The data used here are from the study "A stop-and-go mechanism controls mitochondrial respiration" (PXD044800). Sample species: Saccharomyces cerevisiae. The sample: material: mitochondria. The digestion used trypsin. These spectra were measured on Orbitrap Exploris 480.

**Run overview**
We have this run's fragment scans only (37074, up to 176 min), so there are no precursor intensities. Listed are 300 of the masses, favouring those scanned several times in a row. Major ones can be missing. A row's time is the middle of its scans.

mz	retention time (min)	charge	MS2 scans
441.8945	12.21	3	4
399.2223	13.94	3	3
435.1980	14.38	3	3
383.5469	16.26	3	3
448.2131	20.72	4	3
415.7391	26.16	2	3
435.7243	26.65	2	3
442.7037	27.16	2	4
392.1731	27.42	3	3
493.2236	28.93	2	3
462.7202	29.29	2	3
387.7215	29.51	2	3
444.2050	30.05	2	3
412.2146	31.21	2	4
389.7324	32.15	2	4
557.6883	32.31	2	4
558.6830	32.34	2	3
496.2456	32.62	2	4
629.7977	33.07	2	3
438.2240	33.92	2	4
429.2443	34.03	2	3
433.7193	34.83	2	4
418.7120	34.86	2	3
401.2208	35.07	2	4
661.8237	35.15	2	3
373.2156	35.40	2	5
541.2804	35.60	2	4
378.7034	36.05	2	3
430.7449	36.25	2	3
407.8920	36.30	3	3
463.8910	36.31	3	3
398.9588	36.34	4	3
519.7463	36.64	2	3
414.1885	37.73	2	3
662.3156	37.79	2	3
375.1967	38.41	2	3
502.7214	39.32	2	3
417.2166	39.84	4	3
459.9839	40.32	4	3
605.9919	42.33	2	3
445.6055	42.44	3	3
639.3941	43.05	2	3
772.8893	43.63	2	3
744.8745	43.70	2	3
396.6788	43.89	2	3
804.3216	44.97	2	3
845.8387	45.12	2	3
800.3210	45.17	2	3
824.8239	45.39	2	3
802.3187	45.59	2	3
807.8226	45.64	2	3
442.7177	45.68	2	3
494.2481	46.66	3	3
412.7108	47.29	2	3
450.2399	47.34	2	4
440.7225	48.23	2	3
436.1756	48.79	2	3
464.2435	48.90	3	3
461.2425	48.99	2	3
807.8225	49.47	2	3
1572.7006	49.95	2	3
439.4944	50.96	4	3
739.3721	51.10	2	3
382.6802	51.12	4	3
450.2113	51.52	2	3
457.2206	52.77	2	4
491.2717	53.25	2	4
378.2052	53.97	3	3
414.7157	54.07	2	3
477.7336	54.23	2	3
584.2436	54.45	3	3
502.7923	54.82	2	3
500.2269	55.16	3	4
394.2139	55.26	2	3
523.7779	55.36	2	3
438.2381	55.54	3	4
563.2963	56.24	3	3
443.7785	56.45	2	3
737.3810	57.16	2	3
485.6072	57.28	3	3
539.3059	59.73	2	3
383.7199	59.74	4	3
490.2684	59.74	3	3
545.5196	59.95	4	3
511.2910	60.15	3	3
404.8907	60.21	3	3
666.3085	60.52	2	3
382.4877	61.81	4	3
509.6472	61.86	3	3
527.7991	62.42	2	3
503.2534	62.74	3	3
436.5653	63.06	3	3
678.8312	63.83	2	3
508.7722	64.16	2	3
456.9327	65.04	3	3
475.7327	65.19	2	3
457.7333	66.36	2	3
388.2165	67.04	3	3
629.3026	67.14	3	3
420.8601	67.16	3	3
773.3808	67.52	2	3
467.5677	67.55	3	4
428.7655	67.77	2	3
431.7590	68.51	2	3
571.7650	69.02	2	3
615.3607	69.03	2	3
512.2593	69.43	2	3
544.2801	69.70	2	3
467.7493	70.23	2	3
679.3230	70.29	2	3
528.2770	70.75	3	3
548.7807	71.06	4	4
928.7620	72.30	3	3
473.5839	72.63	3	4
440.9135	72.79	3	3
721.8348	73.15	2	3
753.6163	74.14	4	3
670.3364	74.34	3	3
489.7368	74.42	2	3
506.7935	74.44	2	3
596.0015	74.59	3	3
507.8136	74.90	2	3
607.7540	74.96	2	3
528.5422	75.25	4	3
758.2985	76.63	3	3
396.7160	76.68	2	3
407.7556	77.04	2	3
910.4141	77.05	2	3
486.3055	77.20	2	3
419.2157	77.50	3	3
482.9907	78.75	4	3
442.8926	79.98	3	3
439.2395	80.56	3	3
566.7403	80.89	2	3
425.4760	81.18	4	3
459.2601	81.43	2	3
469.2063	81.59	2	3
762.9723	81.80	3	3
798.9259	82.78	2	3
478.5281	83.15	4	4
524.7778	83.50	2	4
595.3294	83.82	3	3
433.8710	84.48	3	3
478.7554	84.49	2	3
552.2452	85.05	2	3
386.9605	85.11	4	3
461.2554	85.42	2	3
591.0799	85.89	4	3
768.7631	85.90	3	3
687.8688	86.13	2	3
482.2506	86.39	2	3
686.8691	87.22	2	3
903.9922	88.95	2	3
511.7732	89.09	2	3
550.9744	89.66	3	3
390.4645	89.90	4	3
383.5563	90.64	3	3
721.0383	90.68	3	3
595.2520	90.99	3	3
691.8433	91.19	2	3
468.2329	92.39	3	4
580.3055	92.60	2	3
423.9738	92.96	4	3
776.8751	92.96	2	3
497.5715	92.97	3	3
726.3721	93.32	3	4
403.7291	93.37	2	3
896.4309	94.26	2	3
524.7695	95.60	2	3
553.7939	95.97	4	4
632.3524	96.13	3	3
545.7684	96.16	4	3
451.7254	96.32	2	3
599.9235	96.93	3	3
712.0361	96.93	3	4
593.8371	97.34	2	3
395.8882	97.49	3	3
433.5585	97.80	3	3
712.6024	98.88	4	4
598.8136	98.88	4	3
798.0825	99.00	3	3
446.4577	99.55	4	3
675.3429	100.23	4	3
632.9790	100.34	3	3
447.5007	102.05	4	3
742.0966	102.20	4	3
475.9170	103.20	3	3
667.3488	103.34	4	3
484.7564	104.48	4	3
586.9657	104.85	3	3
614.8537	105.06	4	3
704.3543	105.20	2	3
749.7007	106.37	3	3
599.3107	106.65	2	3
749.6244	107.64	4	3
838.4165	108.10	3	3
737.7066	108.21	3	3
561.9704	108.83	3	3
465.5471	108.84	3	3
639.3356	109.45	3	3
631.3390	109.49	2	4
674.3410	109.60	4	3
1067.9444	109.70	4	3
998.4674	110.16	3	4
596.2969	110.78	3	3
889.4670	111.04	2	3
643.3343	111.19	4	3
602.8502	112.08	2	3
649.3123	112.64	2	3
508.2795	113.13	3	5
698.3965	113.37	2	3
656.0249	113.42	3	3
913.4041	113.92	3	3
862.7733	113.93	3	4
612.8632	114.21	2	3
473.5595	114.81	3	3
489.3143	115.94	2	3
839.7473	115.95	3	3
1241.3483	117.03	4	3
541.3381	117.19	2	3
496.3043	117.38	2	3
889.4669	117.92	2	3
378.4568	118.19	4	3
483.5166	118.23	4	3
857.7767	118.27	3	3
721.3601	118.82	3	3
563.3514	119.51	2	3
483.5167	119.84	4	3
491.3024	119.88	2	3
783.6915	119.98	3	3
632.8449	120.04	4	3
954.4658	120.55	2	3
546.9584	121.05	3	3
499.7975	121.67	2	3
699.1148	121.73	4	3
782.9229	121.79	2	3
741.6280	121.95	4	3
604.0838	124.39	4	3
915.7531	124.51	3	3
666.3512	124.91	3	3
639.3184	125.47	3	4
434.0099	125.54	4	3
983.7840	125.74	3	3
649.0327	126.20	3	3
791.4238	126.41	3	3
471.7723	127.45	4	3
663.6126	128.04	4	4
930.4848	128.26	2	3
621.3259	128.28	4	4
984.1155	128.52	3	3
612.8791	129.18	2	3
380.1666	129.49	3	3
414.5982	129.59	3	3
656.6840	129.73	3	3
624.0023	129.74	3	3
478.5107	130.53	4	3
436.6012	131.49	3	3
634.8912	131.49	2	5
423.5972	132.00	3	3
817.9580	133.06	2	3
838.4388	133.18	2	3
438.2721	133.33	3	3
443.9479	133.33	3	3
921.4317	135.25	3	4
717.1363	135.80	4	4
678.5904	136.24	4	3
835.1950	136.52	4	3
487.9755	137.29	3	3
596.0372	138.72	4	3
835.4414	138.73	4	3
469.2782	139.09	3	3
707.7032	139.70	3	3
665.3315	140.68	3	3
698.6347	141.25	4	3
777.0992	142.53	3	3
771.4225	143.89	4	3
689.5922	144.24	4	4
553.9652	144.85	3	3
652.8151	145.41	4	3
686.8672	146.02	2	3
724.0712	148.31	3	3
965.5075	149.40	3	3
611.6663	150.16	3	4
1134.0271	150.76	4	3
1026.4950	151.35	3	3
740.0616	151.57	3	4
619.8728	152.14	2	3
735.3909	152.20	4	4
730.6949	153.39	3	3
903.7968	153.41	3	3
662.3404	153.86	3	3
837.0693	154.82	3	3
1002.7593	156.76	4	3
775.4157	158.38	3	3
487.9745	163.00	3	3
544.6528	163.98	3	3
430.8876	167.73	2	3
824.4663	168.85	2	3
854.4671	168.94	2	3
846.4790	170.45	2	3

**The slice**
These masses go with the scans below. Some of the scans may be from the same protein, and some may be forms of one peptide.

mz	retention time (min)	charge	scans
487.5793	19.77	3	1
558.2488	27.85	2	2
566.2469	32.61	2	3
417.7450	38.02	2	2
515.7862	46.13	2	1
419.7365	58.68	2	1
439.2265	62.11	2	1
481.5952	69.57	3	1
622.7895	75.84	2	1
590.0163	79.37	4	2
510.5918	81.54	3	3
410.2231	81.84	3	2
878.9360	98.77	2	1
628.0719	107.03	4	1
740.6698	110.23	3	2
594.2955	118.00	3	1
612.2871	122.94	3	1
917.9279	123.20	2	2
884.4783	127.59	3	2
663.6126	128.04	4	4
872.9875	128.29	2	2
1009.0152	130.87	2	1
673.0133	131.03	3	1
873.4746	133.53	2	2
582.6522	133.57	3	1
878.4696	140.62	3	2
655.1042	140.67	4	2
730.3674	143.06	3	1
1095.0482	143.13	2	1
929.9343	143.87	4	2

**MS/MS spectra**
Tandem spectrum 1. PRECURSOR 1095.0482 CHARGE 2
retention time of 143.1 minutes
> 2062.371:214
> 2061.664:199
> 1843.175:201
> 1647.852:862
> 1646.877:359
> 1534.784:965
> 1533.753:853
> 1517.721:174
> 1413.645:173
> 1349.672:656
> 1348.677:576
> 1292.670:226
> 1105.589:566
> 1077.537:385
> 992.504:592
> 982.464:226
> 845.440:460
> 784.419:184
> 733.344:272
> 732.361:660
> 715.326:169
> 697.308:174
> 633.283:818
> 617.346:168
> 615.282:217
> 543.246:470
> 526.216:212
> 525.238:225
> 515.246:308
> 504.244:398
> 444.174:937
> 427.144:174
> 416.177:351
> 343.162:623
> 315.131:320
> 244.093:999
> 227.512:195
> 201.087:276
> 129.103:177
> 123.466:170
Likeliest peptide: AENEVLGQGWLFLVENNEK
Match probability: 99%
Also possible: none found
From: Small ribosomal subunit protein mS42 (RSM26, P47141)
Peak assignments: 129.103 -> y1-H2O+ | 201.087 -> b2+ | 244.093 -> int. EN | 315.131 -> b3+ | 343.162 -> int. NEV | 416.177 -> a4+ | 427.144 -> b4-NH3+ | 444.174 -> b4+ | 504.244 -> y4+ | 515.246 -> a5+ | 525.238 -> b5-H2O+ | 526.216 -> b5-NH3+ | 543.246 -> b5+ | 615.282 -> y5-H2O+ | 633.283 -> y5+ | 715.326 -> y6-NH3+ | 732.361 -> y6+ | 845.440 -> y7+ | 992.504 -> y8+ | 1105.589 -> y9+ | 1348.677 -> y11+ | 1349.672 -> y11+ 13C | 1533.753 -> y13+ | 1646.877 -> y14+

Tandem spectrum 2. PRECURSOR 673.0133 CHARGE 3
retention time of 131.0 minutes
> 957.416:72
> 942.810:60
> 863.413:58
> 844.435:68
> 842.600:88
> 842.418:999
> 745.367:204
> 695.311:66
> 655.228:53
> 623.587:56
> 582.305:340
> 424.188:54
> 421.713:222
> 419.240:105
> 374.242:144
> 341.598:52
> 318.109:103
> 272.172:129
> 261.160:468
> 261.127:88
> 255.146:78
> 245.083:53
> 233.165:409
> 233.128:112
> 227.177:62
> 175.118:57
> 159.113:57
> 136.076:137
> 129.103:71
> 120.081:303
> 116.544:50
Likeliest peptide: LFILTSNNNGTPYYFPR
Match probability: 99%
Also possible: none found
From: Small ribosomal subunit protein mS42 (RSM26, P47141)
Peak assignments: 120.081 -> F immonium | 136.076 -> Y immonium | 175.118 -> y1+ | 227.177 -> int. IL | 233.165 -> a2+ | 255.146 -> y2-NH3+ | 261.160 -> b2+ | 272.172 -> y2+ | 374.242 -> b3+ | 419.240 -> y3+ | 421.713 -> y6++ | 424.188 -> int. PYY | 582.305 -> y4+ | 745.367 -> y5+ | 842.418 -> y6+

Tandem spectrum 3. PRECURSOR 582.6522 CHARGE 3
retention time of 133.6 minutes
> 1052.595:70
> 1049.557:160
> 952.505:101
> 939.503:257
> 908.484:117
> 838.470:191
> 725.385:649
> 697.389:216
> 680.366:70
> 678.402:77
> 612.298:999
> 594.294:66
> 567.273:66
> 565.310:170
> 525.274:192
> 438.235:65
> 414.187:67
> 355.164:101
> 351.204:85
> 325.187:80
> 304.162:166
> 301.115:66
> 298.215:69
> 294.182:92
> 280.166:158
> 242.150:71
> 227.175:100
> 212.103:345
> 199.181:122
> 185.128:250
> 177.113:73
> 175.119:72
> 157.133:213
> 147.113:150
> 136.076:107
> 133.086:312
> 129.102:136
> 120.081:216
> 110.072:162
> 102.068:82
Likeliest peptide: ALLQN(+0.98)GVPNILSSSGFK
Match probability: 85%
Also possible: ALLQ(+0.98)NGVPNILSSSGFK (confidence 10%)
From: Small ribosomal subunit protein mS42 (RSM26, P47141)
Peak assignments, taking the likeliest candidate: 120.081 -> F immonium | 129.102 -> y1-H2O+ | 147.113 -> y1+ | 157.133 -> a2+ | 185.128 -> b2+ | 199.181 -> int. LL-CO | 212.103 -> int. PN | 227.175 -> int. LL | 242.150 -> int. LQ | 294.182 -> y2+ | 298.215 -> b3+ | 301.115 -> int. QN(+0.98)G | 325.187 -> int. PNI | 351.204 -> y3+ | 438.235 -> y4+ | 525.274 -> y5+ | 594.294 -> y6-H2O+ | 612.298 -> y6+ | 680.366 -> b7-NH3+ | 697.389 -> b7+ | 725.385 -> y7+ | 838.470 -> y8+ | 908.484 -> b9+ | 952.505 -> y9+ | 1049.557 -> y10+

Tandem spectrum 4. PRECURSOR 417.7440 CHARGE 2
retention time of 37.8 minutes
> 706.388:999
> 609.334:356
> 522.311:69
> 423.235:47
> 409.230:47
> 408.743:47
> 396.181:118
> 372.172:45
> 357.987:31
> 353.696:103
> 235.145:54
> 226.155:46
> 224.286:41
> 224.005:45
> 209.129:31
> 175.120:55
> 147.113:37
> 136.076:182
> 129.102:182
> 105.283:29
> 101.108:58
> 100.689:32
Likeliest peptide: KPNGKYK
Match probability: 85%
Also possible: none found
From: mannitol 2-dehydrogenase (DSF1, A6ZQN3)
Peak assignments: 101.108 -> a1+ | 129.102 -> y1-H2O+ | 136.076 -> Y immonium | 147.113 -> y1+ | 209.129 -> b2-NH3+ | 226.155 -> b2+ | 353.696 -> y6++ | 408.743 -> p-H2O++ | 409.230 -> p-NH3++ | 609.334 -> y5+ | 706.388 -> y6+

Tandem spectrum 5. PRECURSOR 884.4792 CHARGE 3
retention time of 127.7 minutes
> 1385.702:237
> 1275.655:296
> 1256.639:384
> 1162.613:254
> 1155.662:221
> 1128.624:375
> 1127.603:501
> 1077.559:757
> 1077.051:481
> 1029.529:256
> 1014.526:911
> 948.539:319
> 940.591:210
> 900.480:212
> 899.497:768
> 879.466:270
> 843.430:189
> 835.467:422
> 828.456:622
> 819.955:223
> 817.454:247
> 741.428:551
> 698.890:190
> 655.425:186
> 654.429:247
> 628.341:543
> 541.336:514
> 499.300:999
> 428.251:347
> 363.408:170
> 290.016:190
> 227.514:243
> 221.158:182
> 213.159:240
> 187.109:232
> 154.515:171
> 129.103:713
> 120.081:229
Likeliest peptide: KAEVILNEKELQEIDASLEPLGGR
Match probability: 90%
Also possible: none found
From: Mitochondrial escape protein 2 (YME2, P32843)
Peak assignments: 213.159 -> int. VI | 428.251 -> b4+ | 499.300 -> y5+ | 541.336 -> b5+ | 628.341 -> y6+ | 654.429 -> b6+ | 741.428 -> y7+ | 828.456 -> y8+ | 899.497 -> y9+ | 1014.526 -> y10+ | 1127.603 -> y11+ | 1256.639 -> y12+

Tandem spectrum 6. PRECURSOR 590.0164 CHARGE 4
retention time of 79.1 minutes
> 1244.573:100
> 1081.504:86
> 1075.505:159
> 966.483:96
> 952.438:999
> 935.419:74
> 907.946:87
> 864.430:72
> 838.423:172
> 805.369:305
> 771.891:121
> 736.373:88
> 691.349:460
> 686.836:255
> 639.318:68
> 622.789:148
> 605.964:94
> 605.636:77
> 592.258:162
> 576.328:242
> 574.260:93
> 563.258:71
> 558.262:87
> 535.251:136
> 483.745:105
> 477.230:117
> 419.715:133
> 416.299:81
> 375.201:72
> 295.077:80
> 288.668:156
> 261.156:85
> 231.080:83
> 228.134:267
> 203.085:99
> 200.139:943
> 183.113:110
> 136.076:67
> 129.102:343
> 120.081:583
Likeliest peptide: M(+31.99)MM(+15.99)TSGQAVKYDGAFDC(+57.02)LRK
Match probability: 45%
Also possible: MM(+31.99)M(+15.99)TSGQAVKYDGAFDC(+57.02)LRK (confidence 40%)
From: ADP,ATP carrier protein 2 (PET9, P18239)
Peak assignments, taking the likeliest candidate: 120.081 -> F immonium | 129.102 -> y1-H2O+ | 136.076 -> Y immonium | 200.139 -> y3-NH3++ | 288.668 -> y4++ | 295.077 -> b2+ | 416.299 -> y3+ | 419.715 -> y6++ | 483.745 -> y8++ | 576.328 -> y4+ | 605.636 -> y16+++ | 622.789 -> y10++ | 639.318 -> y17+++ | 686.836 -> y11++ | 691.349 -> y5+ | 736.373 -> y12++ | 771.891 -> y13++ | 838.423 -> y6+ | 864.430 -> y15++ | 907.946 -> y16++ | 966.483 -> y8+ | 1081.504 -> y9+ | 1244.573 -> y10+

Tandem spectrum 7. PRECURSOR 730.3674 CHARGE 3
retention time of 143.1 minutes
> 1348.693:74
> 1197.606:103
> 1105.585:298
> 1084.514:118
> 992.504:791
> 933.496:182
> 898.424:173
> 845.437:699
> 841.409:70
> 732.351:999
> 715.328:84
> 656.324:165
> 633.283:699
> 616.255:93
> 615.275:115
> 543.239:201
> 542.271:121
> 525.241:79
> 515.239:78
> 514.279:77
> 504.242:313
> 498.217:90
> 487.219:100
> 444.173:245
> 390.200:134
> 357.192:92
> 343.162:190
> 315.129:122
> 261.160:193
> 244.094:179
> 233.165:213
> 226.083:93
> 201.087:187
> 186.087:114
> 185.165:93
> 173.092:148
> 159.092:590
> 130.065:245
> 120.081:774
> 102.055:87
The same neutral mass as scan 1, in a different charge state and at about the same time. Recurring here: scan 1's b5+, y4+, y5+, y6+, y7+, y8+, y9+ and y11+.
Likeliest peptide: AENEVLGQGWLFLVENNEK
Match probability: 99%
Also possible: none found
From: Small ribosomal subunit protein mS42 (RSM26, P47141)
Peak assignments: 102.055 -> E immonium | 120.081 -> F immonium | 159.092 -> W immonium | 173.092 -> a2+ | 186.087 -> int. GQ | 201.087 -> b2+ | 226.083 -> int. EN-H2O | 233.165 -> int. LF-CO | 244.094 -> int. EN | 261.160 -> int. LF | 315.129 -> b3+ | 343.162 -> int. NEV | 357.192 -> int. GWL | 390.200 -> y3+ | 444.173 -> b4+ | 487.219 -> y4-NH3+ | 504.242 -> y4+ | 543.239 -> b5+ | 615.275 -> y5-H2O+ | 616.255 -> y5-NH3+ | 633.283 -> y5+ | 656.324 -> b6+ | 715.328 -> y6-NH3+ | 732.351 -> y6+ | 841.409 -> b8+ | 845.437 -> y7+ | 898.424 -> b9+ | 992.504 -> y8+ | 1084.514 -> b10+ | 1105.585 -> y9+ | 1348.693 -> y11+

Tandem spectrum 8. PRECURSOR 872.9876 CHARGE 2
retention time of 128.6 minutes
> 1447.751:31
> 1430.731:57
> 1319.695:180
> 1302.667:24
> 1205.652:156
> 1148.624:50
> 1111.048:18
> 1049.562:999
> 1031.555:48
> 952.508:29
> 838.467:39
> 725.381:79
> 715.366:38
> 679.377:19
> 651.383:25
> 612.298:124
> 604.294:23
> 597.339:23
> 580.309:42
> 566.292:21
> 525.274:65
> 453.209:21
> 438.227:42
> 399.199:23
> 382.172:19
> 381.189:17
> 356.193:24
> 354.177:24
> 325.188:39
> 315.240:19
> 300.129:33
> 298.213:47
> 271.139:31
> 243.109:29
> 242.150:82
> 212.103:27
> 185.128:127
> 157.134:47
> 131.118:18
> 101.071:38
Relative to scan 3, this peptide measures about 0.97 Da lighter. The peaks in common include scan 3's b2+, b3+, y6+, y7+, y8+, y9+ and y10+.
Likeliest peptide: ALLQNGVPNILSSSGFK
Match probability: 90%
Also possible: none found
From: Small ribosomal subunit protein mS42 (RSM26, P47141)
Peak assignments: 101.071 -> Q immonium | 157.134 -> a2+ | 185.128 -> b2+ | 212.103 -> int. PN | 242.150 -> int. LQ | 243.109 -> int. QN | 271.139 -> int. NGV | 298.213 -> b3+ | 300.129 -> int. QNG | 325.188 -> int. PNI | 356.193 -> int. LQN | 399.199 -> int. QNGV | 580.309 -> b6-NH3+ | 597.339 -> b6+ | 612.298 -> y6+ | 679.377 -> b7-NH3+ | 725.381 -> y7+ | 838.467 -> y8+ | 952.508 -> y9+ | 1031.555 -> y10-H2O+ | 1049.562 -> y10+ | 1148.624 -> y11+ | 1205.652 -> y12+ | 1302.667 -> y13-NH3+ | 1319.695 -> y13+ | 1430.731 -> y14-NH3+ | 1447.751 -> y14+

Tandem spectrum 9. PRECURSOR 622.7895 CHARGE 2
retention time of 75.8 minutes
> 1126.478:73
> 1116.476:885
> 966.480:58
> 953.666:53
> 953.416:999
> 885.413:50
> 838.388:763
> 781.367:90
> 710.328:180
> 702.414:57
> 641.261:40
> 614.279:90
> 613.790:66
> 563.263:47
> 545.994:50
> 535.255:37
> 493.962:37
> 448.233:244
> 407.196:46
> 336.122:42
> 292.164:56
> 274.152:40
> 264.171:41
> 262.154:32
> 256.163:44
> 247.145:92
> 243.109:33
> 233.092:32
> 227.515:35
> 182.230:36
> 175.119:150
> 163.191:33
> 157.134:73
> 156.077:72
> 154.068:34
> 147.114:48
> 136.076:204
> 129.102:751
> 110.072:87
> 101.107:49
Likeliest peptide: KYDGAFDC(+57.02)LR
Match probability: 99%
Also possible: none found
From: ADP,ATP carrier protein 2 (PET9, P18239)
Peak assignments: 101.107 -> a1+ | 136.076 -> Y immonium | 175.119 -> y1+ | 264.171 -> a2+ | 274.152 -> b2-H2O+ | 292.164 -> b2+ | 336.122 -> int. YDG | 407.196 -> b3+ | 448.233 -> y3+ | 535.255 -> b5+ | 563.263 -> y4+ | 613.790 -> p-H2O++ | 614.279 -> p-NH3++ | 710.328 -> y5+ | 781.367 -> y6+ | 838.388 -> y7+ | 953.416 -> y8+ | 1116.476 -> y9+

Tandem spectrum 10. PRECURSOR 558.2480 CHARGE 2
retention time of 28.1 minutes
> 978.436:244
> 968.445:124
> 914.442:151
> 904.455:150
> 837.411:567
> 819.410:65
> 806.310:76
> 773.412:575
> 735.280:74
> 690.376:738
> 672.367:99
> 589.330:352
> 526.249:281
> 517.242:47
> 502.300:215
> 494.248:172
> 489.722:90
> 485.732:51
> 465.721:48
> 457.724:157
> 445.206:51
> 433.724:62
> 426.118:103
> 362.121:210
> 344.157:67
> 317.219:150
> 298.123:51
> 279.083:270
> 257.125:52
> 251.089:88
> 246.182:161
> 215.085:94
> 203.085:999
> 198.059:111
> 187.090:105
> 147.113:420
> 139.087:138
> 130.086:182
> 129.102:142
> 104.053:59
Likeliest peptide: M(+15.99)MM(+15.99)TSGQAVK
Match probability: 85%
Also possible: MM(+15.99)M(+15.99)TSGQAVK (confidence 15%)
From: ADP,ATP carrier protein 2 (PET9, P18239) (or a close relative)
Peak assignments, taking the likeliest candidate: 104.053 -> M immonium | 129.102 -> y1-H2O+ | 130.086 -> y1-NH3+ | 147.113 -> y1+ | 215.085 -> b2-CH4SO+ | 246.182 -> y2+ | 251.089 -> a2+ | 257.125 -> int. GQA | 279.083 -> b2+ | 317.219 -> y3+ | 344.157 -> int. SGQA | 362.121 -> b3-CH4SO+ | 426.118 -> b3+ | 502.300 -> y5+ | 526.249 -> p-CH4SO++ | 589.330 -> y6+ | 672.367 -> y7-H2O+ | 690.376 -> y7+ | 735.280 -> b7-CH4SO+ | 773.412 -> y8-CH4SO+ | 819.410 -> y8-H2O+ | 837.411 -> y8+ | 904.455 -> y9-CH4SO+ | 968.445 -> y9+

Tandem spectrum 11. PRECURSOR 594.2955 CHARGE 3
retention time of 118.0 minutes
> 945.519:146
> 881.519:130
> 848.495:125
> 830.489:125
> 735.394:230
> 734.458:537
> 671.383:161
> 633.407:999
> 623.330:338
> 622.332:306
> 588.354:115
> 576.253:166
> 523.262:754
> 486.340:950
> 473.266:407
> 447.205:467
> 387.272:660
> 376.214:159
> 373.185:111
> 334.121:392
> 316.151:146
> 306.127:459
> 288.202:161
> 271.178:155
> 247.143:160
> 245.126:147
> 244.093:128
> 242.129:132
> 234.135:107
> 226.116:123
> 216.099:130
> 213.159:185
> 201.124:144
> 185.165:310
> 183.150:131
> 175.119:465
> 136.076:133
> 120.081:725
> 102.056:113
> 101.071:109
Likeliest peptide: M(+15.99)WLEENNNTFVVIR
Match probability: 99%
Also possible: none found
From: Mitochondrial escape protein 2 (YME2, P32843)
Peak assignments: 102.056 -> E immonium | 120.081 -> F immonium | 175.119 -> y1+ | 185.165 -> int. VI-CO | 213.159 -> int. VI | 216.099 -> int. NT | 244.093 -> int. EN | 247.143 -> int. FV | 271.178 -> y2-NH3+ | 288.202 -> y2+ | 306.127 -> a2+ | 334.121 -> b2+ | 387.272 -> y3+ | 447.205 -> b3+ | 473.266 -> y8-NH3++ | 486.340 -> y4+ | 576.253 -> b4+ | 633.407 -> y5+ | 734.458 -> y6+ | 830.489 -> y7-H2O+ | 848.495 -> y7+ | 945.519 -> y8-NH3+

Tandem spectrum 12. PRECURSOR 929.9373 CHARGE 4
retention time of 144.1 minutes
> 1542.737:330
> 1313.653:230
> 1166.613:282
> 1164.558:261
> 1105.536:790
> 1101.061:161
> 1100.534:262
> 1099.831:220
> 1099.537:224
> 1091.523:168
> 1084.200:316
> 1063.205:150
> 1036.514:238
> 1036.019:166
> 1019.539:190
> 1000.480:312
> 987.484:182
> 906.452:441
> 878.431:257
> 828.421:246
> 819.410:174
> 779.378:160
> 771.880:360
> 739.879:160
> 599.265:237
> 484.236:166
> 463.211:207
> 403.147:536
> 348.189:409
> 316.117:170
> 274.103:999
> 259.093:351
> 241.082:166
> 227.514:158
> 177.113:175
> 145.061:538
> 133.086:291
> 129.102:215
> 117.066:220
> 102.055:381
Likeliest peptide: SGEEPSEAVDKM(+15.99)IEQASEQITQM(+15.99)FLSDKIDSNK
Match probability: 90%
Also possible: none found
From: Mitochondrial escape protein 2 (YME2, P32843)
Peak assignments: 102.055 -> E immonium | 117.066 -> a2+ | 129.102 -> y1-H2O+ | 145.061 -> b2+ | 241.082 -> int. EE-H2O | 259.093 -> int. EE | 274.103 -> b3+ | 316.117 -> int. GEE | 348.189 -> y3+ | 403.147 -> b4+ | 463.211 -> y4+ | 599.265 -> int. PSEAVD | 739.879 -> y13-CH4SO++ | 771.880 -> y13++ | 819.410 -> y7+ | 828.421 -> y14++ | 906.452 -> y8+ | 1000.480 -> y17++ | 1019.539 -> y9+ | 1036.019 -> y18++ | 1036.514 -> y18++ 13C | 1091.523 -> y19-NH3++ | 1105.536 -> y29+++ | 1164.558 -> y20++ | 1166.613 -> y10+ | 1313.653 -> y11+ | 1542.737 -> y13+

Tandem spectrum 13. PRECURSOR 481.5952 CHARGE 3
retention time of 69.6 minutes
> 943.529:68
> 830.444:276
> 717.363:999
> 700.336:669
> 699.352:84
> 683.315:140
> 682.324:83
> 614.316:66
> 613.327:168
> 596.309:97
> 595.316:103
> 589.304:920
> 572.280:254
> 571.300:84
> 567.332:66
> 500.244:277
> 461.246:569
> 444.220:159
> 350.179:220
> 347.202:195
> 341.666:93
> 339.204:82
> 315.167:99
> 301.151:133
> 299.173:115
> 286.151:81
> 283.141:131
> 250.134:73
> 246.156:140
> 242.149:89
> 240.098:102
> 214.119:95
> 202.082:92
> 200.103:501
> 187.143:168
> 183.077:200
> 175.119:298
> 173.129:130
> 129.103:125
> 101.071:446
Likeliest peptide: AQVNSLIQQNTAR
Match probability: 99%
Also possible: none found
From: Mitochondrial escape protein 2 (YME2, P32843)
Peak assignments: 101.071 -> Q immonium | 175.119 -> y1+ | 183.077 -> b2-NH3+ | 200.103 -> b2+ | 202.082 -> int. NS | 214.119 -> int. VN | 242.149 -> int. IQ | 246.156 -> y2+ | 283.141 -> int. VNS-H2O | 286.151 -> y5-H2O++ | 299.173 -> b3+ | 301.151 -> int. VNS | 315.167 -> int. NSL | 347.202 -> y3+ | 350.179 -> y6-H2O++ | 444.220 -> y4-NH3+ | 461.246 -> y4+ | 500.244 -> b5+ | 571.300 -> y5-H2O+ | 572.280 -> y5-NH3+ | 589.304 -> y5+ | 595.316 -> b6-H2O+ | 596.309 -> b6-NH3+ | 613.327 -> b6+ | 699.352 -> y6-H2O+ | 700.336 -> y6-NH3+ | 717.363 -> y6+ | 830.444 -> y7+ | 943.529 -> y8+

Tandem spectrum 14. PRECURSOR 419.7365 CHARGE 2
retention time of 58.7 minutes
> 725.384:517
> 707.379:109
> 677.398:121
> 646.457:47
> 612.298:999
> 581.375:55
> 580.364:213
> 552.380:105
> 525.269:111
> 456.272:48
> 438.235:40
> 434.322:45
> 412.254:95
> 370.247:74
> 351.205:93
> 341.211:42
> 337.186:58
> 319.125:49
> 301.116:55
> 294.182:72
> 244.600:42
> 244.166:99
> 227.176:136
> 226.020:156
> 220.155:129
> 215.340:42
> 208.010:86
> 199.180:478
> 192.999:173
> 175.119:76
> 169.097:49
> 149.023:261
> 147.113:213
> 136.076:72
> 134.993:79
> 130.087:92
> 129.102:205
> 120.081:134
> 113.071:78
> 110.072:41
Compared with scan 3, this peptide measures about 907.48 Da lighter. The peaks in common include scan 3's y1+, y2+, y3+, y4+, y5+, y6+ and y7+.
Likeliest peptide: ILSSSGFK
Match probability: 99%
Also possible: none found
From: Small ribosomal subunit protein mS42 (RSM26, P47141)
Peak assignments: 120.081 -> F immonium | 129.102 -> y1-H2O+ | 130.087 -> y1-NH3+ | 147.113 -> y1+ | 199.180 -> a2+ | 227.176 -> b2+ | 294.182 -> y2+ | 319.125 -> int. SSSG | 351.205 -> y3+ | 438.235 -> y4+ | 525.269 -> y5+ | 612.298 -> y6+ | 707.379 -> y7-H2O+ | 725.384 -> y7+

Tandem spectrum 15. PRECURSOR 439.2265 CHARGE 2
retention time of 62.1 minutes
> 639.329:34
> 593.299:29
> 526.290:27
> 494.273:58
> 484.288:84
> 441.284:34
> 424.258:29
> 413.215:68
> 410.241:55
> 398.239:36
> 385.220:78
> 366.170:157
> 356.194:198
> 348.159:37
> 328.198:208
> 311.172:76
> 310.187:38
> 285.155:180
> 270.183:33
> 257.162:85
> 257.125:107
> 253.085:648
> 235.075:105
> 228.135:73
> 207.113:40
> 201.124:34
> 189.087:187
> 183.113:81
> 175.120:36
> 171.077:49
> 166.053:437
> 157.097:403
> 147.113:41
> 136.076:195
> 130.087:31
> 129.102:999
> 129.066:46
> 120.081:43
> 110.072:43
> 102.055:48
Likeliest peptide: GVAGAGVISM(+15.99)
Match probability: 99%
Also possible: none found
From: ADP,ATP carrier protein 2 (PET9, P18239)
Peak assignments: 102.055 -> y1-CH4SO+ | 129.066 -> int. AG | 129.102 -> a2+ | 157.097 -> b2+ | 166.053 -> y1+ | 183.113 -> int. IS-H2O | 189.087 -> y2-CH4SO+ | 201.124 -> int. IS | 228.135 -> b3+ | 235.075 -> y2-H2O+ | 253.085 -> y2+ | 257.125 -> int. AGAG | 257.162 -> a4+ | 270.183 -> int. GVI | 285.155 -> b4+ | 328.198 -> a5+ | 348.159 -> y3-H2O+ | 356.194 -> b5+ | 366.170 -> y3+ | 385.220 -> a6+ | 413.215 -> b6+ | 494.273 -> b7-H2O+ | 593.299 -> y6+

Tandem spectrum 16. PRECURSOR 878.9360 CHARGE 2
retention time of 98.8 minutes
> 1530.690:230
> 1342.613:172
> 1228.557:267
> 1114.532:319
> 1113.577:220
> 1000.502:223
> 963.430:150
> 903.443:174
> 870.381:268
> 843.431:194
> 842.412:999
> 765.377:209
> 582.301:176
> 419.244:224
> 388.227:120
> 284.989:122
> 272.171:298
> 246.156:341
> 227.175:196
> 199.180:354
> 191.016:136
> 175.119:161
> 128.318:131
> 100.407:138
Relative to scan 2, this peptide measures about 260.16 Da lighter. Shared peaks include scan 2's y1+, y2+, y3+, y4+ and y6+.
Likeliest peptide: ILTSNNNGTPYYFPR
Match probability: 99%
Also possible: none found
From: Small ribosomal subunit protein mS42 (RSM26, P47141)
Peak assignments: 175.119 -> y1+ | 199.180 -> a2+ | 227.175 -> b2+ | 272.171 -> y2+ | 419.244 -> y3+ | 582.301 -> y4+ | 842.412 -> y6+ | 1114.532 -> y9+ | 1228.557 -> y10+ | 1342.613 -> y11+ | 1530.690 -> y13+

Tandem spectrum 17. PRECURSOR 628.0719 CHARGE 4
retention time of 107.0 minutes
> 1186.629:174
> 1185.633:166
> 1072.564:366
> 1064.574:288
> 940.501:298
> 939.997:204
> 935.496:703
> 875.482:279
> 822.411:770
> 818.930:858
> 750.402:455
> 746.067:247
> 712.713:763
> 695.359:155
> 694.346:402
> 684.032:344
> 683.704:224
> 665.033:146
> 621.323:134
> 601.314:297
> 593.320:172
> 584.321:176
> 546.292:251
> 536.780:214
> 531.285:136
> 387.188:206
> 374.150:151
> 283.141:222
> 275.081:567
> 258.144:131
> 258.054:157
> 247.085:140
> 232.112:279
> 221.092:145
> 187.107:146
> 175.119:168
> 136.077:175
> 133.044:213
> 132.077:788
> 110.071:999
Likeliest peptide: NC(+57.02)VSGIEIHNTVLHIQYENIR
Match probability: 99%
Also possible: none found
From: Mitochondrial escape protein 2 (YME2, P32843)
Peak assignments: 110.071 -> H immonium | 133.044 -> C(cam) immonium | 136.077 -> Y immonium | 175.119 -> y1+ | 187.107 -> int. VS | 247.085 -> a2+ | 258.054 -> b2-NH3+ | 258.144 -> int. SGI | 275.081 -> b2+ | 374.150 -> b3+ | 387.188 -> int. SGIE | 531.285 -> y4+ | 536.780 -> y8++ | 546.292 -> y13+++ | 584.321 -> y9-H2O++ | 593.320 -> y9++ | 683.704 -> y17+++ | 684.032 -> y17+++ 13C | 694.346 -> y5+ | 712.713 -> y18+++ | 750.402 -> y12++ | 818.930 -> y13++ | 822.411 -> y6+ | 875.482 -> y14++ | 935.496 -> y7+ | 939.997 -> y15++ | 940.501 -> y15++ 13C | 1072.564 -> y8+ | 1185.633 -> y9+ | 1186.629 -> y9+ 13C

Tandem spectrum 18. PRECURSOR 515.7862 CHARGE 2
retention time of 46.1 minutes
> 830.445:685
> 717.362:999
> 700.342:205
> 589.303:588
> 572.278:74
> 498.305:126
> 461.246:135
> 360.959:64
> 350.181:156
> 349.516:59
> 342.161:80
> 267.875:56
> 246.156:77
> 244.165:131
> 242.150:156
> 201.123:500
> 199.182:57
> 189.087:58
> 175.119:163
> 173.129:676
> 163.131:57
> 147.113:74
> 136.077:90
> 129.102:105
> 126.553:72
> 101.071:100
Against scan 13, the neutral mass is about 412.21 Da lighter. Shared peaks include scan 13's y1+, y2+, y4+, y5+, y6+ and y7+. Moved by the same mass: that scan's b6+ to 201.123 (b2+ here).
Likeliest peptide: SLIQQNTAR
Match probability: 99%
Also possible: none found
From: Mitochondrial escape protein 2 (YME2, P32843)
Peak assignments: 101.071 -> Q immonium | 173.129 -> a2+ | 175.119 -> y1+ | 201.123 -> b2+ | 242.150 -> int. IQ | 246.156 -> y2+ | 350.181 -> y6-H2O++ | 461.246 -> y4+ | 572.278 -> y5-NH3+ | 589.303 -> y5+ | 700.342 -> y6-NH3+ | 717.362 -> y6+ | 830.445 -> y7+

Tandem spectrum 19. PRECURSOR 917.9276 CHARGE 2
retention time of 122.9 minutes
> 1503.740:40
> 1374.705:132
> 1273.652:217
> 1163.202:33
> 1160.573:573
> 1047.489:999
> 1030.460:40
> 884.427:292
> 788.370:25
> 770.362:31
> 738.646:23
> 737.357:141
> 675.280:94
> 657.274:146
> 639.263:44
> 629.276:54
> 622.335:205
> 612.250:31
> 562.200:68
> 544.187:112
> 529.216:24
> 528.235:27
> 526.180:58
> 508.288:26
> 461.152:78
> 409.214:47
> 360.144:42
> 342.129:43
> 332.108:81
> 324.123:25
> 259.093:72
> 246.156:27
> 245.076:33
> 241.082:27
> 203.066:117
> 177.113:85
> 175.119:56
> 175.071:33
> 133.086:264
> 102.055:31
Likeliest peptide: SDEETLIYFDNVYAR
Match probability: 99%
Also possible: none found
From: Mitochondrial escape protein 2 (YME2, P32843)
Peak assignments: 102.055 -> E immonium | 175.071 -> a2+ | 175.119 -> y1+ | 203.066 -> b2+ | 241.082 -> int. EE-H2O | 245.076 -> int. DE | 246.156 -> y2+ | 259.093 -> int. EE | 332.108 -> b3+ | 461.152 -> b4+ | 508.288 -> y4+ | 544.187 -> b5-H2O+ | 562.200 -> b5+ | 622.335 -> y5+ | 657.274 -> b6-H2O+ | 675.280 -> b6+ | 737.357 -> y6+ | 770.362 -> b7-H2O+ | 788.370 -> b7+ | 884.427 -> y7+ | 1030.460 -> y8-NH3+ | 1047.489 -> y8+ | 1160.573 -> y9+ | 1273.652 -> y10+ | 1374.705 -> y11+ | 1503.740 -> y12+

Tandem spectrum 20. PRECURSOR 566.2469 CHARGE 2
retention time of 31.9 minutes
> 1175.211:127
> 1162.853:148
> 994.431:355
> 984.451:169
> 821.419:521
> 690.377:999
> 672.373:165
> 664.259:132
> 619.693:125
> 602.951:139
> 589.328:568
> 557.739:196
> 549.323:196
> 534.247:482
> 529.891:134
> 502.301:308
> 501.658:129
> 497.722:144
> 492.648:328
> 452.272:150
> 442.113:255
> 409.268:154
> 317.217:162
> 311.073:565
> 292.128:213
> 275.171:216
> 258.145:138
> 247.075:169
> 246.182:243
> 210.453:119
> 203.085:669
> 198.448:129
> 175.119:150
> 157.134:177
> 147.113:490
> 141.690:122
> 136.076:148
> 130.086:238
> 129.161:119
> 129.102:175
Relative to scan 10, this peptide measures about 16.00 Da heavier. The peaks in common include scan 10's y1+, y2+, y3+, y5+, y6+ and y7+. Shifted by that mass: that scan's b3+ to 442.113, y9+ to 984.451.
Likeliest peptide: M(+15.99)M(+31.99)MTSGQAVK
Match probability: 90%
Also possible: none found
From: ADP,ATP carrier protein 2 (PET9, P18239) (or a close relative)
Peak assignments: 129.102 -> y1-H2O+ | 130.086 -> y1-NH3+ | 147.113 -> y1+ | 246.182 -> y2+ | 247.075 -> b2-CH4SO+ | 311.073 -> b2+ | 317.217 -> y3+ | 442.113 -> b3+ | 502.301 -> y5+ | 534.247 -> p-CH4SO++ | 557.739 -> p-NH3++ | 589.328 -> y6+ | 672.373 -> y7-H2O+ | 690.377 -> y7+ | 821.419 -> y8+ | 984.451 -> y9+

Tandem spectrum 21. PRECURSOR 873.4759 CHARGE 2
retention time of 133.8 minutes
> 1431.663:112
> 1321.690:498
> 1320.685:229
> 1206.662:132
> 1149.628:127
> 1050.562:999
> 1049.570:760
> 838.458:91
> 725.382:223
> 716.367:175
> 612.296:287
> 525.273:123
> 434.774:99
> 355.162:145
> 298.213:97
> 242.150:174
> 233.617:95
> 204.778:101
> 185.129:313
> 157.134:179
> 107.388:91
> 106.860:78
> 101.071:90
Same neutral mass as scan 3, at another charge and at about the same time. The peaks in common include that scan's b2+, b3+, y5+, y6+, y7+, y8+ and y10+.
Likeliest peptide: ALLQN(+0.98)GVPNILSSSGFK
Match probability: 75%
Also possible: ALLQNGVPN(+0.98)ILSSSGFK (confidence 20%)
From: Small ribosomal subunit protein mS42 (RSM26, P47141)
Peak assignments, taking the likeliest candidate: 101.071 -> Q immonium | 157.134 -> a2+ | 185.129 -> b2+ | 242.150 -> int. LQ | 298.213 -> b3+ | 525.273 -> y5+ | 612.296 -> y6+ | 716.367 -> y14-NH3++ | 725.382 -> y7+ | 838.458 -> y8+ | 1049.570 -> y10+ | 1320.685 -> y13+

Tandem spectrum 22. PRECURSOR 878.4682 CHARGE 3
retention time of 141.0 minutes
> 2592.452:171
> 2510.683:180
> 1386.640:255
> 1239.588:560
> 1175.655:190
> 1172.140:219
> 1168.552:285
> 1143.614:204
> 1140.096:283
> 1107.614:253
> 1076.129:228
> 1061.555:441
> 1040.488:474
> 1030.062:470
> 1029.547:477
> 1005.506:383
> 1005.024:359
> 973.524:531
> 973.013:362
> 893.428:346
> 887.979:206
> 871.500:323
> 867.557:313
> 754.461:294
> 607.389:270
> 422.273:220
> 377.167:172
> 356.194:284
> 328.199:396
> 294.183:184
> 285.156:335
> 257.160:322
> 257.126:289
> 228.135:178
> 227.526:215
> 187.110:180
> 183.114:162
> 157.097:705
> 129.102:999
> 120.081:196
Relative to scan 15, the neutral mass is about 1755.94 Da heavier. The peaks in common include scan 15's b2+, b3+, b4+ and b5+.
Likeliest peptide: GVAGAGVISM(+15.99)YDQLQM(+15.99)ILFGKKFK
Match probability: 99%
Also possible: none found
From: ADP,ATP carrier protein 2 (PET9, P18239)
Peak assignments: 120.081 -> F immonium | 129.102 -> a2+ | 157.097 -> b2+ | 228.135 -> b3+ | 257.126 -> int. AGAG | 257.160 -> a4+ | 285.156 -> b4+ | 294.183 -> y2+ | 328.199 -> a5+ | 356.194 -> b5+ | 422.273 -> y3+ | 607.389 -> y5+ | 754.461 -> y6+ | 867.557 -> y7+ | 887.979 -> y14++ | 973.013 -> y16-CH4SO++ | 1005.024 -> y16++ | 1061.555 -> y17++

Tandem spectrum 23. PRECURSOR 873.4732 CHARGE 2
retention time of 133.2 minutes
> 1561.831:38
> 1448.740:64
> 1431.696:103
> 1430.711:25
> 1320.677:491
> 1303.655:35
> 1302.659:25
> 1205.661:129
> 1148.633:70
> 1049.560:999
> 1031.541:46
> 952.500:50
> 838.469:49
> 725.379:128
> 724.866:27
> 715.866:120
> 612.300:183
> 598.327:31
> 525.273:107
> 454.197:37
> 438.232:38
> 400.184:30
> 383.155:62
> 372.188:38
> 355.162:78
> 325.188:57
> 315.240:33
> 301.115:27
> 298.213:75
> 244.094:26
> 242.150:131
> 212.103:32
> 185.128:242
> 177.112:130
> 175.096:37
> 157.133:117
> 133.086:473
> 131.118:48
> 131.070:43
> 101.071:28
The same neutral mass as scan 3, at another charge and at about the same time. Recurring here: that scan's b3+, y4+, y5+, y6+, y7+, y8+, y9+ and y10+.
Likeliest peptide: ALLQN(+0.98)GVPNILSSSGFK
Match probability: 99%
Also possible: none found
From: Small ribosomal subunit protein mS42 (RSM26, P47141)
Peak assignments: 101.071 -> Q immonium | 157.133 -> a2+ | 185.128 -> b2+ | 212.103 -> int. PN | 242.150 -> int. LQ | 244.094 -> int. QN(+0.98) | 298.213 -> b3+ | 301.115 -> int. QN(+0.98)G | 325.188 -> int. PNI | 400.184 -> int. QN(+0.98)GV | 438.232 -> y4+ | 525.273 -> y5+ | 598.327 -> b6+ | 612.300 -> y6+ | 715.866 -> y14-H2O++ | 724.866 -> y14++ | 725.379 -> y7+ | 838.469 -> y8+ | 952.500 -> y9+ | 1031.541 -> y10-H2O+ | 1049.560 -> y10+ | 1148.633 -> y11+ | 1205.661 -> y12+ | 1302.659 -> y13-H2O+ | 1303.655 -> y13-NH3+ | 1320.677 -> y13+ | 1430.711 -> y14-H2O+ | 1431.696 -> y14-NH3+ | 1448.740 -> y14+ | 1561.831 -> y15+

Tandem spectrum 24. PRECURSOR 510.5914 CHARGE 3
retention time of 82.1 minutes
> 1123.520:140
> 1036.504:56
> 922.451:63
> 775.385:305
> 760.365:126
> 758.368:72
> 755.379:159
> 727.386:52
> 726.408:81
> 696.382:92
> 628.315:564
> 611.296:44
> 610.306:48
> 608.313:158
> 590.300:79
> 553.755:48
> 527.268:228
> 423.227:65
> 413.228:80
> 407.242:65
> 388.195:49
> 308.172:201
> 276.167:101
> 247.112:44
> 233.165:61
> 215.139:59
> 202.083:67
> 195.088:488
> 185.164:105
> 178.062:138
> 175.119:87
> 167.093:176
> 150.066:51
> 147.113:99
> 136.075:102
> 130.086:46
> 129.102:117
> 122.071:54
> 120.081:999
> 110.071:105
Likeliest peptide: GHLVSNFFTNHTR
Match probability: 99%
Also possible: none found
From: Mitochondrial escape protein 2 (YME2, P32843)
Peak assignments: 110.071 -> H immonium | 120.081 -> F immonium | 167.093 -> a2+ | 175.119 -> y1+ | 195.088 -> b2+ | 202.083 -> int. SN | 276.167 -> y2+ | 308.172 -> b3+ | 388.195 -> y6++ | 407.242 -> b4+ | 413.228 -> y3+ | 527.268 -> y4+ | 553.755 -> y9-NH3++ | 590.300 -> b6-H2O+ | 608.313 -> b6+ | 610.306 -> y5-H2O+ | 611.296 -> y5-NH3+ | 628.315 -> y5+ | 727.386 -> a7+ | 755.379 -> b7+ | 758.368 -> y6-NH3+ | 775.385 -> y6+ | 922.451 -> y7+ | 1036.504 -> y8+ | 1123.520 -> y9+

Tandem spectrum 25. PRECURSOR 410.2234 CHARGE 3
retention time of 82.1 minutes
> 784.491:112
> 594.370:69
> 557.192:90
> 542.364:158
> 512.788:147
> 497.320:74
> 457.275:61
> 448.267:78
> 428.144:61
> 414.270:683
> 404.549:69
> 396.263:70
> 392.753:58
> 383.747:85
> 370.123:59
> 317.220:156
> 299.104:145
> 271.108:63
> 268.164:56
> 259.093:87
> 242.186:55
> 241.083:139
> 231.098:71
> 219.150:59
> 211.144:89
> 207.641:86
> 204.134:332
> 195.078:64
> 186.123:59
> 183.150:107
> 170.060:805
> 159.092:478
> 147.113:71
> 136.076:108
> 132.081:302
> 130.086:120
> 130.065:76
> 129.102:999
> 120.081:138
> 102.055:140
Likeliest peptide: WEEELKPLGK
Match probability: 99%
Also possible: none found
From: Mitochondrial escape protein 2 (YME2, P32843)
Peak assignments: 102.055 -> E immonium | 129.102 -> y1-H2O+ | 130.086 -> y1-NH3+ | 147.113 -> y1+ | 159.092 -> W immonium | 183.150 -> int. PL-CO | 186.123 -> y2-H2O+ | 204.134 -> y2+ | 207.641 -> y4++ | 211.144 -> int. PL | 231.098 -> int. EE-CO | 241.083 -> int. EE-H2O | 242.186 -> int. LK | 259.093 -> int. EE | 317.220 -> y3+ | 383.747 -> y7-H2O++ | 392.753 -> y7++ | 396.263 -> y4-H2O+ | 404.549 -> p-NH3+++ | 414.270 -> y4+ | 448.267 -> y8-H2O++ | 457.275 -> y8++ | 512.788 -> y9-H2O++ | 542.364 -> y5+ | 784.491 -> y7+

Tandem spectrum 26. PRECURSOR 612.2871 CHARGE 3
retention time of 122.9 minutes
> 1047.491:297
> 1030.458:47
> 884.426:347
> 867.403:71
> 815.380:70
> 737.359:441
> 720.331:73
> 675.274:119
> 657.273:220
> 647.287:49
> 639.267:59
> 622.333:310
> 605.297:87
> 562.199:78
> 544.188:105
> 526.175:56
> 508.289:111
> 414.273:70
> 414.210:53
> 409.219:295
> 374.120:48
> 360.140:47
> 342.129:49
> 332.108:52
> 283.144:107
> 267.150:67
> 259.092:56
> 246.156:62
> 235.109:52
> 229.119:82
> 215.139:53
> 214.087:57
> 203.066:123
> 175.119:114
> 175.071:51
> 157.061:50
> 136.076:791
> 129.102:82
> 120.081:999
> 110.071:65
The same neutral mass as scan 19, at another charge and at about the same time. Recurring here: scan 19's b6+, y1+, y2+, y4+, y5+, y6+, y7+ and y8+.
Likeliest peptide: SDEETLIYFDNVYAR
Match probability: 99%
Also possible: none found
From: Mitochondrial escape protein 2 (YME2, P32843)
Peak assignments: 120.081 -> F immonium | 136.076 -> Y immonium | 175.071 -> a2+ | 175.119 -> y1+ | 203.066 -> b2+ | 215.139 -> int. TL | 235.109 -> int. YA | 246.156 -> y2+ | 259.092 -> int. EE | 332.108 -> b3+ | 342.129 -> int. EET-H2O | 360.140 -> int. EET | 374.120 -> int. DEE | 409.219 -> y3+ | 508.289 -> y4+ | 544.188 -> b5-H2O+ | 562.199 -> b5+ | 605.297 -> y5-NH3+ | 622.333 -> y5+ | 647.287 -> a6+ | 657.273 -> b6-H2O+ | 675.274 -> b6+ | 720.331 -> y6-NH3+ | 737.359 -> y6+ | 867.403 -> y7-NH3+ | 884.426 -> y7+ | 1030.458 -> y8-NH3+ | 1047.491 -> y8+

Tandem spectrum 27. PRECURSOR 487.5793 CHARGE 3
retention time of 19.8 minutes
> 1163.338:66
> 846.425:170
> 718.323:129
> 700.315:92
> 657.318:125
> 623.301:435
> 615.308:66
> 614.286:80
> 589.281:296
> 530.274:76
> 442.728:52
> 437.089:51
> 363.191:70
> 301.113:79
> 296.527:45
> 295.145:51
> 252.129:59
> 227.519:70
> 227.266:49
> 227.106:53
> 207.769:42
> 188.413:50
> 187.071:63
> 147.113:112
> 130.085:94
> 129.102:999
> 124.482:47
Likeliest peptide: SKGENVKEPESEK
Match probability: 99%
Also possible: none found
From: Mitochondrial escape protein 2 (YME2, P32843)
Peak assignments: 129.102 -> y1-H2O+ | 130.085 -> y1-NH3+ | 147.113 -> y1+ | 187.071 -> int. GE | 295.145 -> y5++ | 301.113 -> int. GEN | 363.191 -> y3+ | 530.274 -> y9++ | 589.281 -> y5+ | 614.286 -> y11-H2O++ | 615.308 -> b6+ | 623.301 -> y11++ | 700.315 -> y6-H2O+ | 718.323 -> y6+ | 846.425 -> y7+

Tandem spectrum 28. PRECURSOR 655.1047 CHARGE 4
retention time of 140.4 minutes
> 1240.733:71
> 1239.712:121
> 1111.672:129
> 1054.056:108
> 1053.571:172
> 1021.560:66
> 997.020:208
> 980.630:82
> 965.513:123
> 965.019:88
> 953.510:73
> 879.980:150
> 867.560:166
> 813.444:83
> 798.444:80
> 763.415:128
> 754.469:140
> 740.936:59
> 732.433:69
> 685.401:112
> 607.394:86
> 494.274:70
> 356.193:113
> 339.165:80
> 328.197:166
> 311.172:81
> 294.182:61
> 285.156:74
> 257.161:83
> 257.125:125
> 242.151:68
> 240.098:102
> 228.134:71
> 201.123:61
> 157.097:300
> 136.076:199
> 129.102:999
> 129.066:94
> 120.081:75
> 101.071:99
Compared with scan 22, this peptide measures about 15.99 Da lighter. Shared peaks include that scan's b2+, b3+, b4+, b5+, y2+, y5+, y6+ and y7+. Shifted by that mass, divided by the ion's charge: that scan's y14++ to 879.980, y16++ to 997.020, y17++ to 1053.571.
Likeliest peptide: GVAGAGVISM(+15.99)YDQLQMILFGKKFK
Match probability: 99%
Also possible: none found
From: ADP,ATP carrier protein 2 (PET9, P18239)
Peak assignments: 101.071 -> Q immonium | 120.081 -> F immonium | 129.066 -> int. AG | 129.102 -> a2+ | 136.076 -> Y immonium | 157.097 -> b2+ | 201.123 -> int. IS | 228.134 -> b3+ | 242.151 -> int. QL | 257.125 -> int. AGAG | 257.161 -> a4+ | 285.156 -> b4+ | 294.182 -> y2+ | 328.197 -> a5+ | 356.193 -> b5+ | 494.274 -> b7-H2O+ | 607.394 -> y5+ | 732.433 -> y12-NH3++ | 740.936 -> y12++ | 754.469 -> y6+ | 798.444 -> y13++ | 867.560 -> y7+ | 879.980 -> y14++ | 953.510 -> y15++ | 965.019 -> y16-CH4SO++ | 965.513 -> y16-CH4SO++ 13C | 980.630 -> y8+ | 997.020 -> y16++ | 1021.560 -> y17-CH4SO++ | 1053.571 -> y17++ | 1111.672 -> y9+ | 1239.712 -> y10+

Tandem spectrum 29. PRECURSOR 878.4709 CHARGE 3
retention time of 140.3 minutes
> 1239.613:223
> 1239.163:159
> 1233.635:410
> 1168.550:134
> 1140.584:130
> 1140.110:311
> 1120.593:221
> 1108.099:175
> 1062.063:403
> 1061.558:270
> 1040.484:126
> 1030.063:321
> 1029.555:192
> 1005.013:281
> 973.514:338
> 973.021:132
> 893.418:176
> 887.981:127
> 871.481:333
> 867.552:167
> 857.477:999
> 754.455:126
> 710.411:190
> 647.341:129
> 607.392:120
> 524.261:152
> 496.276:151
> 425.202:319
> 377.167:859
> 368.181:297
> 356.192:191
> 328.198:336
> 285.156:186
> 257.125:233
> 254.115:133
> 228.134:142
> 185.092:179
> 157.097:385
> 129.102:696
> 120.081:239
Same precursor as scan 22. The peaks in common include that scan's b4+, b5+, y5+, y6+, y7+, y14++, y16++ and y17++.
Likeliest peptide: GVAGAGVISM(+15.99)YDQLQM(+15.99)ILFGKKFK
Match probability: 90%
Also possible: none found
From: ADP,ATP carrier protein 2 (PET9, P18239)
Peak assignments: 120.081 -> F immonium | 129.102 -> a2+ | 157.097 -> b2+ | 228.134 -> b3+ | 257.125 -> int. AGAG | 285.156 -> b4+ | 328.198 -> a5+ | 356.192 -> b5+ | 607.392 -> y5+ | 754.455 -> y6+ | 867.552 -> y7+ | 887.981 -> y14++ | 973.021 -> y16-CH4SO++ | 1005.013 -> y16++ | 1029.555 -> y17-CH4SO++ | 1030.063 -> y17-CH4SO++ 13C | 1061.558 -> y17++ | 1062.063 -> y17++ 13C

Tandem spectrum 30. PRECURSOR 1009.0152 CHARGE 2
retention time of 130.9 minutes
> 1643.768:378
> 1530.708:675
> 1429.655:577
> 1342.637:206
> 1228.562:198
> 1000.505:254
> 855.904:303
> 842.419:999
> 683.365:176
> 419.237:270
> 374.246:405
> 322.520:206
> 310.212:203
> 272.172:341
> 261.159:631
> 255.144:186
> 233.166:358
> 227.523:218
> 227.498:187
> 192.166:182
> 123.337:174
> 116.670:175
Same neutral mass as scan 2, in a different charge state and at about the same time. Shared peaks include scan 2's b2+, b3+, y2+, y3+ and y6+.
Likeliest peptide: LFILTSNNNGTPYYFPR
Match probability: 99%
Also possible: none found
From: Small ribosomal subunit protein mS42 (RSM26, P47141)
Peak assignments: 233.166 -> a2+ | 255.144 -> y2-NH3+ | 261.159 -> b2+ | 272.172 -> y2+ | 374.246 -> b3+ | 419.237 -> y3+ | 842.419 -> y6+ | 1000.505 -> y8+ | 1228.562 -> y10+ | 1342.637 -> y11+ | 1429.655 -> y12+ | 1530.708 -> y13+ | 1643.768 -> y14+

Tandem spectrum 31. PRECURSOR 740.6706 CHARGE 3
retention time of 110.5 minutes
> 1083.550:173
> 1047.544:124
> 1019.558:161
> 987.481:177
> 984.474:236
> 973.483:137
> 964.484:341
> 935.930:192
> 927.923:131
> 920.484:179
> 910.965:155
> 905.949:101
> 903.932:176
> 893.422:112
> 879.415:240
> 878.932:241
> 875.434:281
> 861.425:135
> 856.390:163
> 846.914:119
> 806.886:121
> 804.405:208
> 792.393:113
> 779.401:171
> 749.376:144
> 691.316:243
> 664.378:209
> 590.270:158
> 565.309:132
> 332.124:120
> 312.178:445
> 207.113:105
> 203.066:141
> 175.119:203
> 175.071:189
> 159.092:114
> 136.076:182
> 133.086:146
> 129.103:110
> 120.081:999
Likeliest peptide: DSFNGSDWEVVKEEM(+15.99)IYR
Match probability: 99%
Also possible: none found
From: Small ribosomal subunit protein mS42 (RSM26, P47141)
Peak assignments: 120.081 -> F immonium | 136.076 -> Y immonium | 159.092 -> W immonium | 175.071 -> a2+ | 175.119 -> y1+ | 203.066 -> b2+ | 332.124 -> b3-H2O+ | 749.376 -> y11++ | 792.393 -> y6-CH4SO+ | 806.886 -> y12++ | 856.390 -> y6+ | 903.932 -> y15-CH4SO++ | 920.484 -> y7-CH4SO+ | 935.930 -> y15++ | 984.474 -> y7+ | 1019.558 -> y8-CH4SO+ | 1083.550 -> y8+

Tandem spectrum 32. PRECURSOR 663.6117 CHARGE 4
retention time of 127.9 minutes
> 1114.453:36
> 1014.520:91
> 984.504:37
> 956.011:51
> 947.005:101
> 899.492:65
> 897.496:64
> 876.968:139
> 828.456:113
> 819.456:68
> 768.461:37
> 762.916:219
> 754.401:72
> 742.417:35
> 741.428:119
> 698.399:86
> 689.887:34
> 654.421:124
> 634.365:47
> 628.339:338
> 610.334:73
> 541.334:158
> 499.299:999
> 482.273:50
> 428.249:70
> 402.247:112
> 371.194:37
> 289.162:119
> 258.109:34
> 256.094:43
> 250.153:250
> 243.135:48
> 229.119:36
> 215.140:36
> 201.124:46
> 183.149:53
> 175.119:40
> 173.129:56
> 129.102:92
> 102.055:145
The same neutral mass as scan 5, in a different charge state and at about the same time. Shared peaks include scan 5's b5+, b6+, y5+, y6+, y7+, y8+, y9+ and y10+.
Likeliest peptide: KAEVILNEKELQEIDASLEPLGGR
Match probability: 99%
Also possible: none found
From: Mitochondrial escape protein 2 (YME2, P32843)
Peak assignments: 102.055 -> E immonium | 173.129 -> int. SL-CO | 175.119 -> y1+ | 201.124 -> int. SL | 215.140 -> int. EL-CO | 229.119 -> int. EV | 243.135 -> int. EL | 250.153 -> y5++ | 258.109 -> int. QE | 289.162 -> y3+ | 371.194 -> int. ELQ | 402.247 -> y4+ | 428.249 -> b4+ | 482.273 -> y5-NH3+ | 499.299 -> y5+ | 541.334 -> b5+ | 610.334 -> y6-H2O+ | 628.339 -> y6+ | 634.365 -> b11++ | 654.421 -> b6+ | 689.887 -> b12-NH3++ | 698.399 -> b12++ | 741.428 -> y7+ | 754.401 -> b13-NH3++ | 762.916 -> b13++ | 768.461 -> b7+ | 819.456 -> b14++ | 828.456 -> y8+ | 876.968 -> b15++ | 897.496 -> b8+ | 899.492 -> y9+ | 947.005 -> b17-H2O++ | 956.011 -> b17++ | 1014.520 -> y10+

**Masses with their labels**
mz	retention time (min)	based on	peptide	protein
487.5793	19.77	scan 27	SKGENVKEPESEK	YME2
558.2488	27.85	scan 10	M(+15.99)MM(+15.99)TSGQAVK (site uncertain)	PET9 (or a close relative)
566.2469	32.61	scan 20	M(+15.99)M(+31.99)MTSGQAVK	PET9 (or a close relative)
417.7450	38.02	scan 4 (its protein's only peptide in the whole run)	KPNGKYK	DSF1 (rests on one peptide)
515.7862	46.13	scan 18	SLIQQNTAR	YME2
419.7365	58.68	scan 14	ILSSSGFK	RSM26
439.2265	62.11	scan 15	GVAGAGVISM(+15.99)	PET9
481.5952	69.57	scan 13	AQVNSLIQQNTAR	YME2
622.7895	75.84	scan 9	KYDGAFDC(+57.02)LR	PET9
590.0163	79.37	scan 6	M(+31.99)MM(+15.99)TSGQAVKYDGAFDC(+57.02)LRK (site uncertain)	PET9
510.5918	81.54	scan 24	GHLVSNFFTNHTR	YME2
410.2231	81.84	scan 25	WEEELKPLGK	YME2
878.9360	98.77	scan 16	ILTSNNNGTPYYFPR	RSM26
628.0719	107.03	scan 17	NC(+57.02)VSGIEIHNTVLHIQYENIR	YME2
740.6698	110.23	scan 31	DSFNGSDWEVVKEEM(+15.99)IYR	RSM26
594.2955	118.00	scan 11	M(+15.99)WLEENNNTFVVIR	YME2
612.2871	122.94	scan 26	SDEETLIYFDNVYAR	YME2
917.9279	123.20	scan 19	SDEETLIYFDNVYAR	YME2
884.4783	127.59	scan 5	KAEVILNEKELQEIDASLEPLGGR	YME2
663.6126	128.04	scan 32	KAEVILNEKELQEIDASLEPLGGR	YME2
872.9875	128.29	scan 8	ALLQNGVPNILSSSGFK	RSM26
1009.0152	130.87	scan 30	LFILTSNNNGTPYYFPR	RSM26
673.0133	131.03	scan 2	LFILTSNNNGTPYYFPR	RSM26
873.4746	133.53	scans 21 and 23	ALLQN(+0.98)GVPNILSSSGFK	RSM26
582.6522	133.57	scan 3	ALLQN(+0.98)GVPNILSSSGFK (site uncertain)	RSM26
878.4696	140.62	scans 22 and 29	GVAGAGVISM(+15.99)YDQLQM(+15.99)ILFGKKFK	PET9
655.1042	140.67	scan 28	GVAGAGVISM(+15.99)YDQLQMILFGKKFK	PET9
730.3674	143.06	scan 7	AENEVLGQGWLFLVENNEK	RSM26
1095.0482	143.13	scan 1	AENEVLGQGWLFLVENNEK	RSM26
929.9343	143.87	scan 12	SGEEPSEAVDKM(+15.99)IEQASEQITQM(+15.99)FLSDKIDSNK	YME2

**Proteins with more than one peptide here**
- Scans 1, 2, 3, 7, 8, 14, 16, 21, 23, 30 and 31: 6 peptides of Small ribosomal subunit protein mS42 (RSM26, P47141). These scans cover residues 19-35, 125-161 and 163-179 of its 266 residues.
- Scans 5, 11, 12, 13, 17, 18, 19, 24, 25, 26, 27 and 32: 10 peptides of Mitochondrial escape protein 2 (YME2, P32843). These scans cover residues 71-85, 153-165, 253-273, 275-287, 373-386, 606-618, 636-659, 672-704 and 804-813 of its 850 residues.
- Scans 6, 9, 10, 15, 20, 22, 28 and 29: 5 peptides of ADP,ATP carrier protein 2 (PET9, P18239). These scans cover residues 255-274 and 295-318 of its 318 residues. 1 of the peptides could also come from a close relative.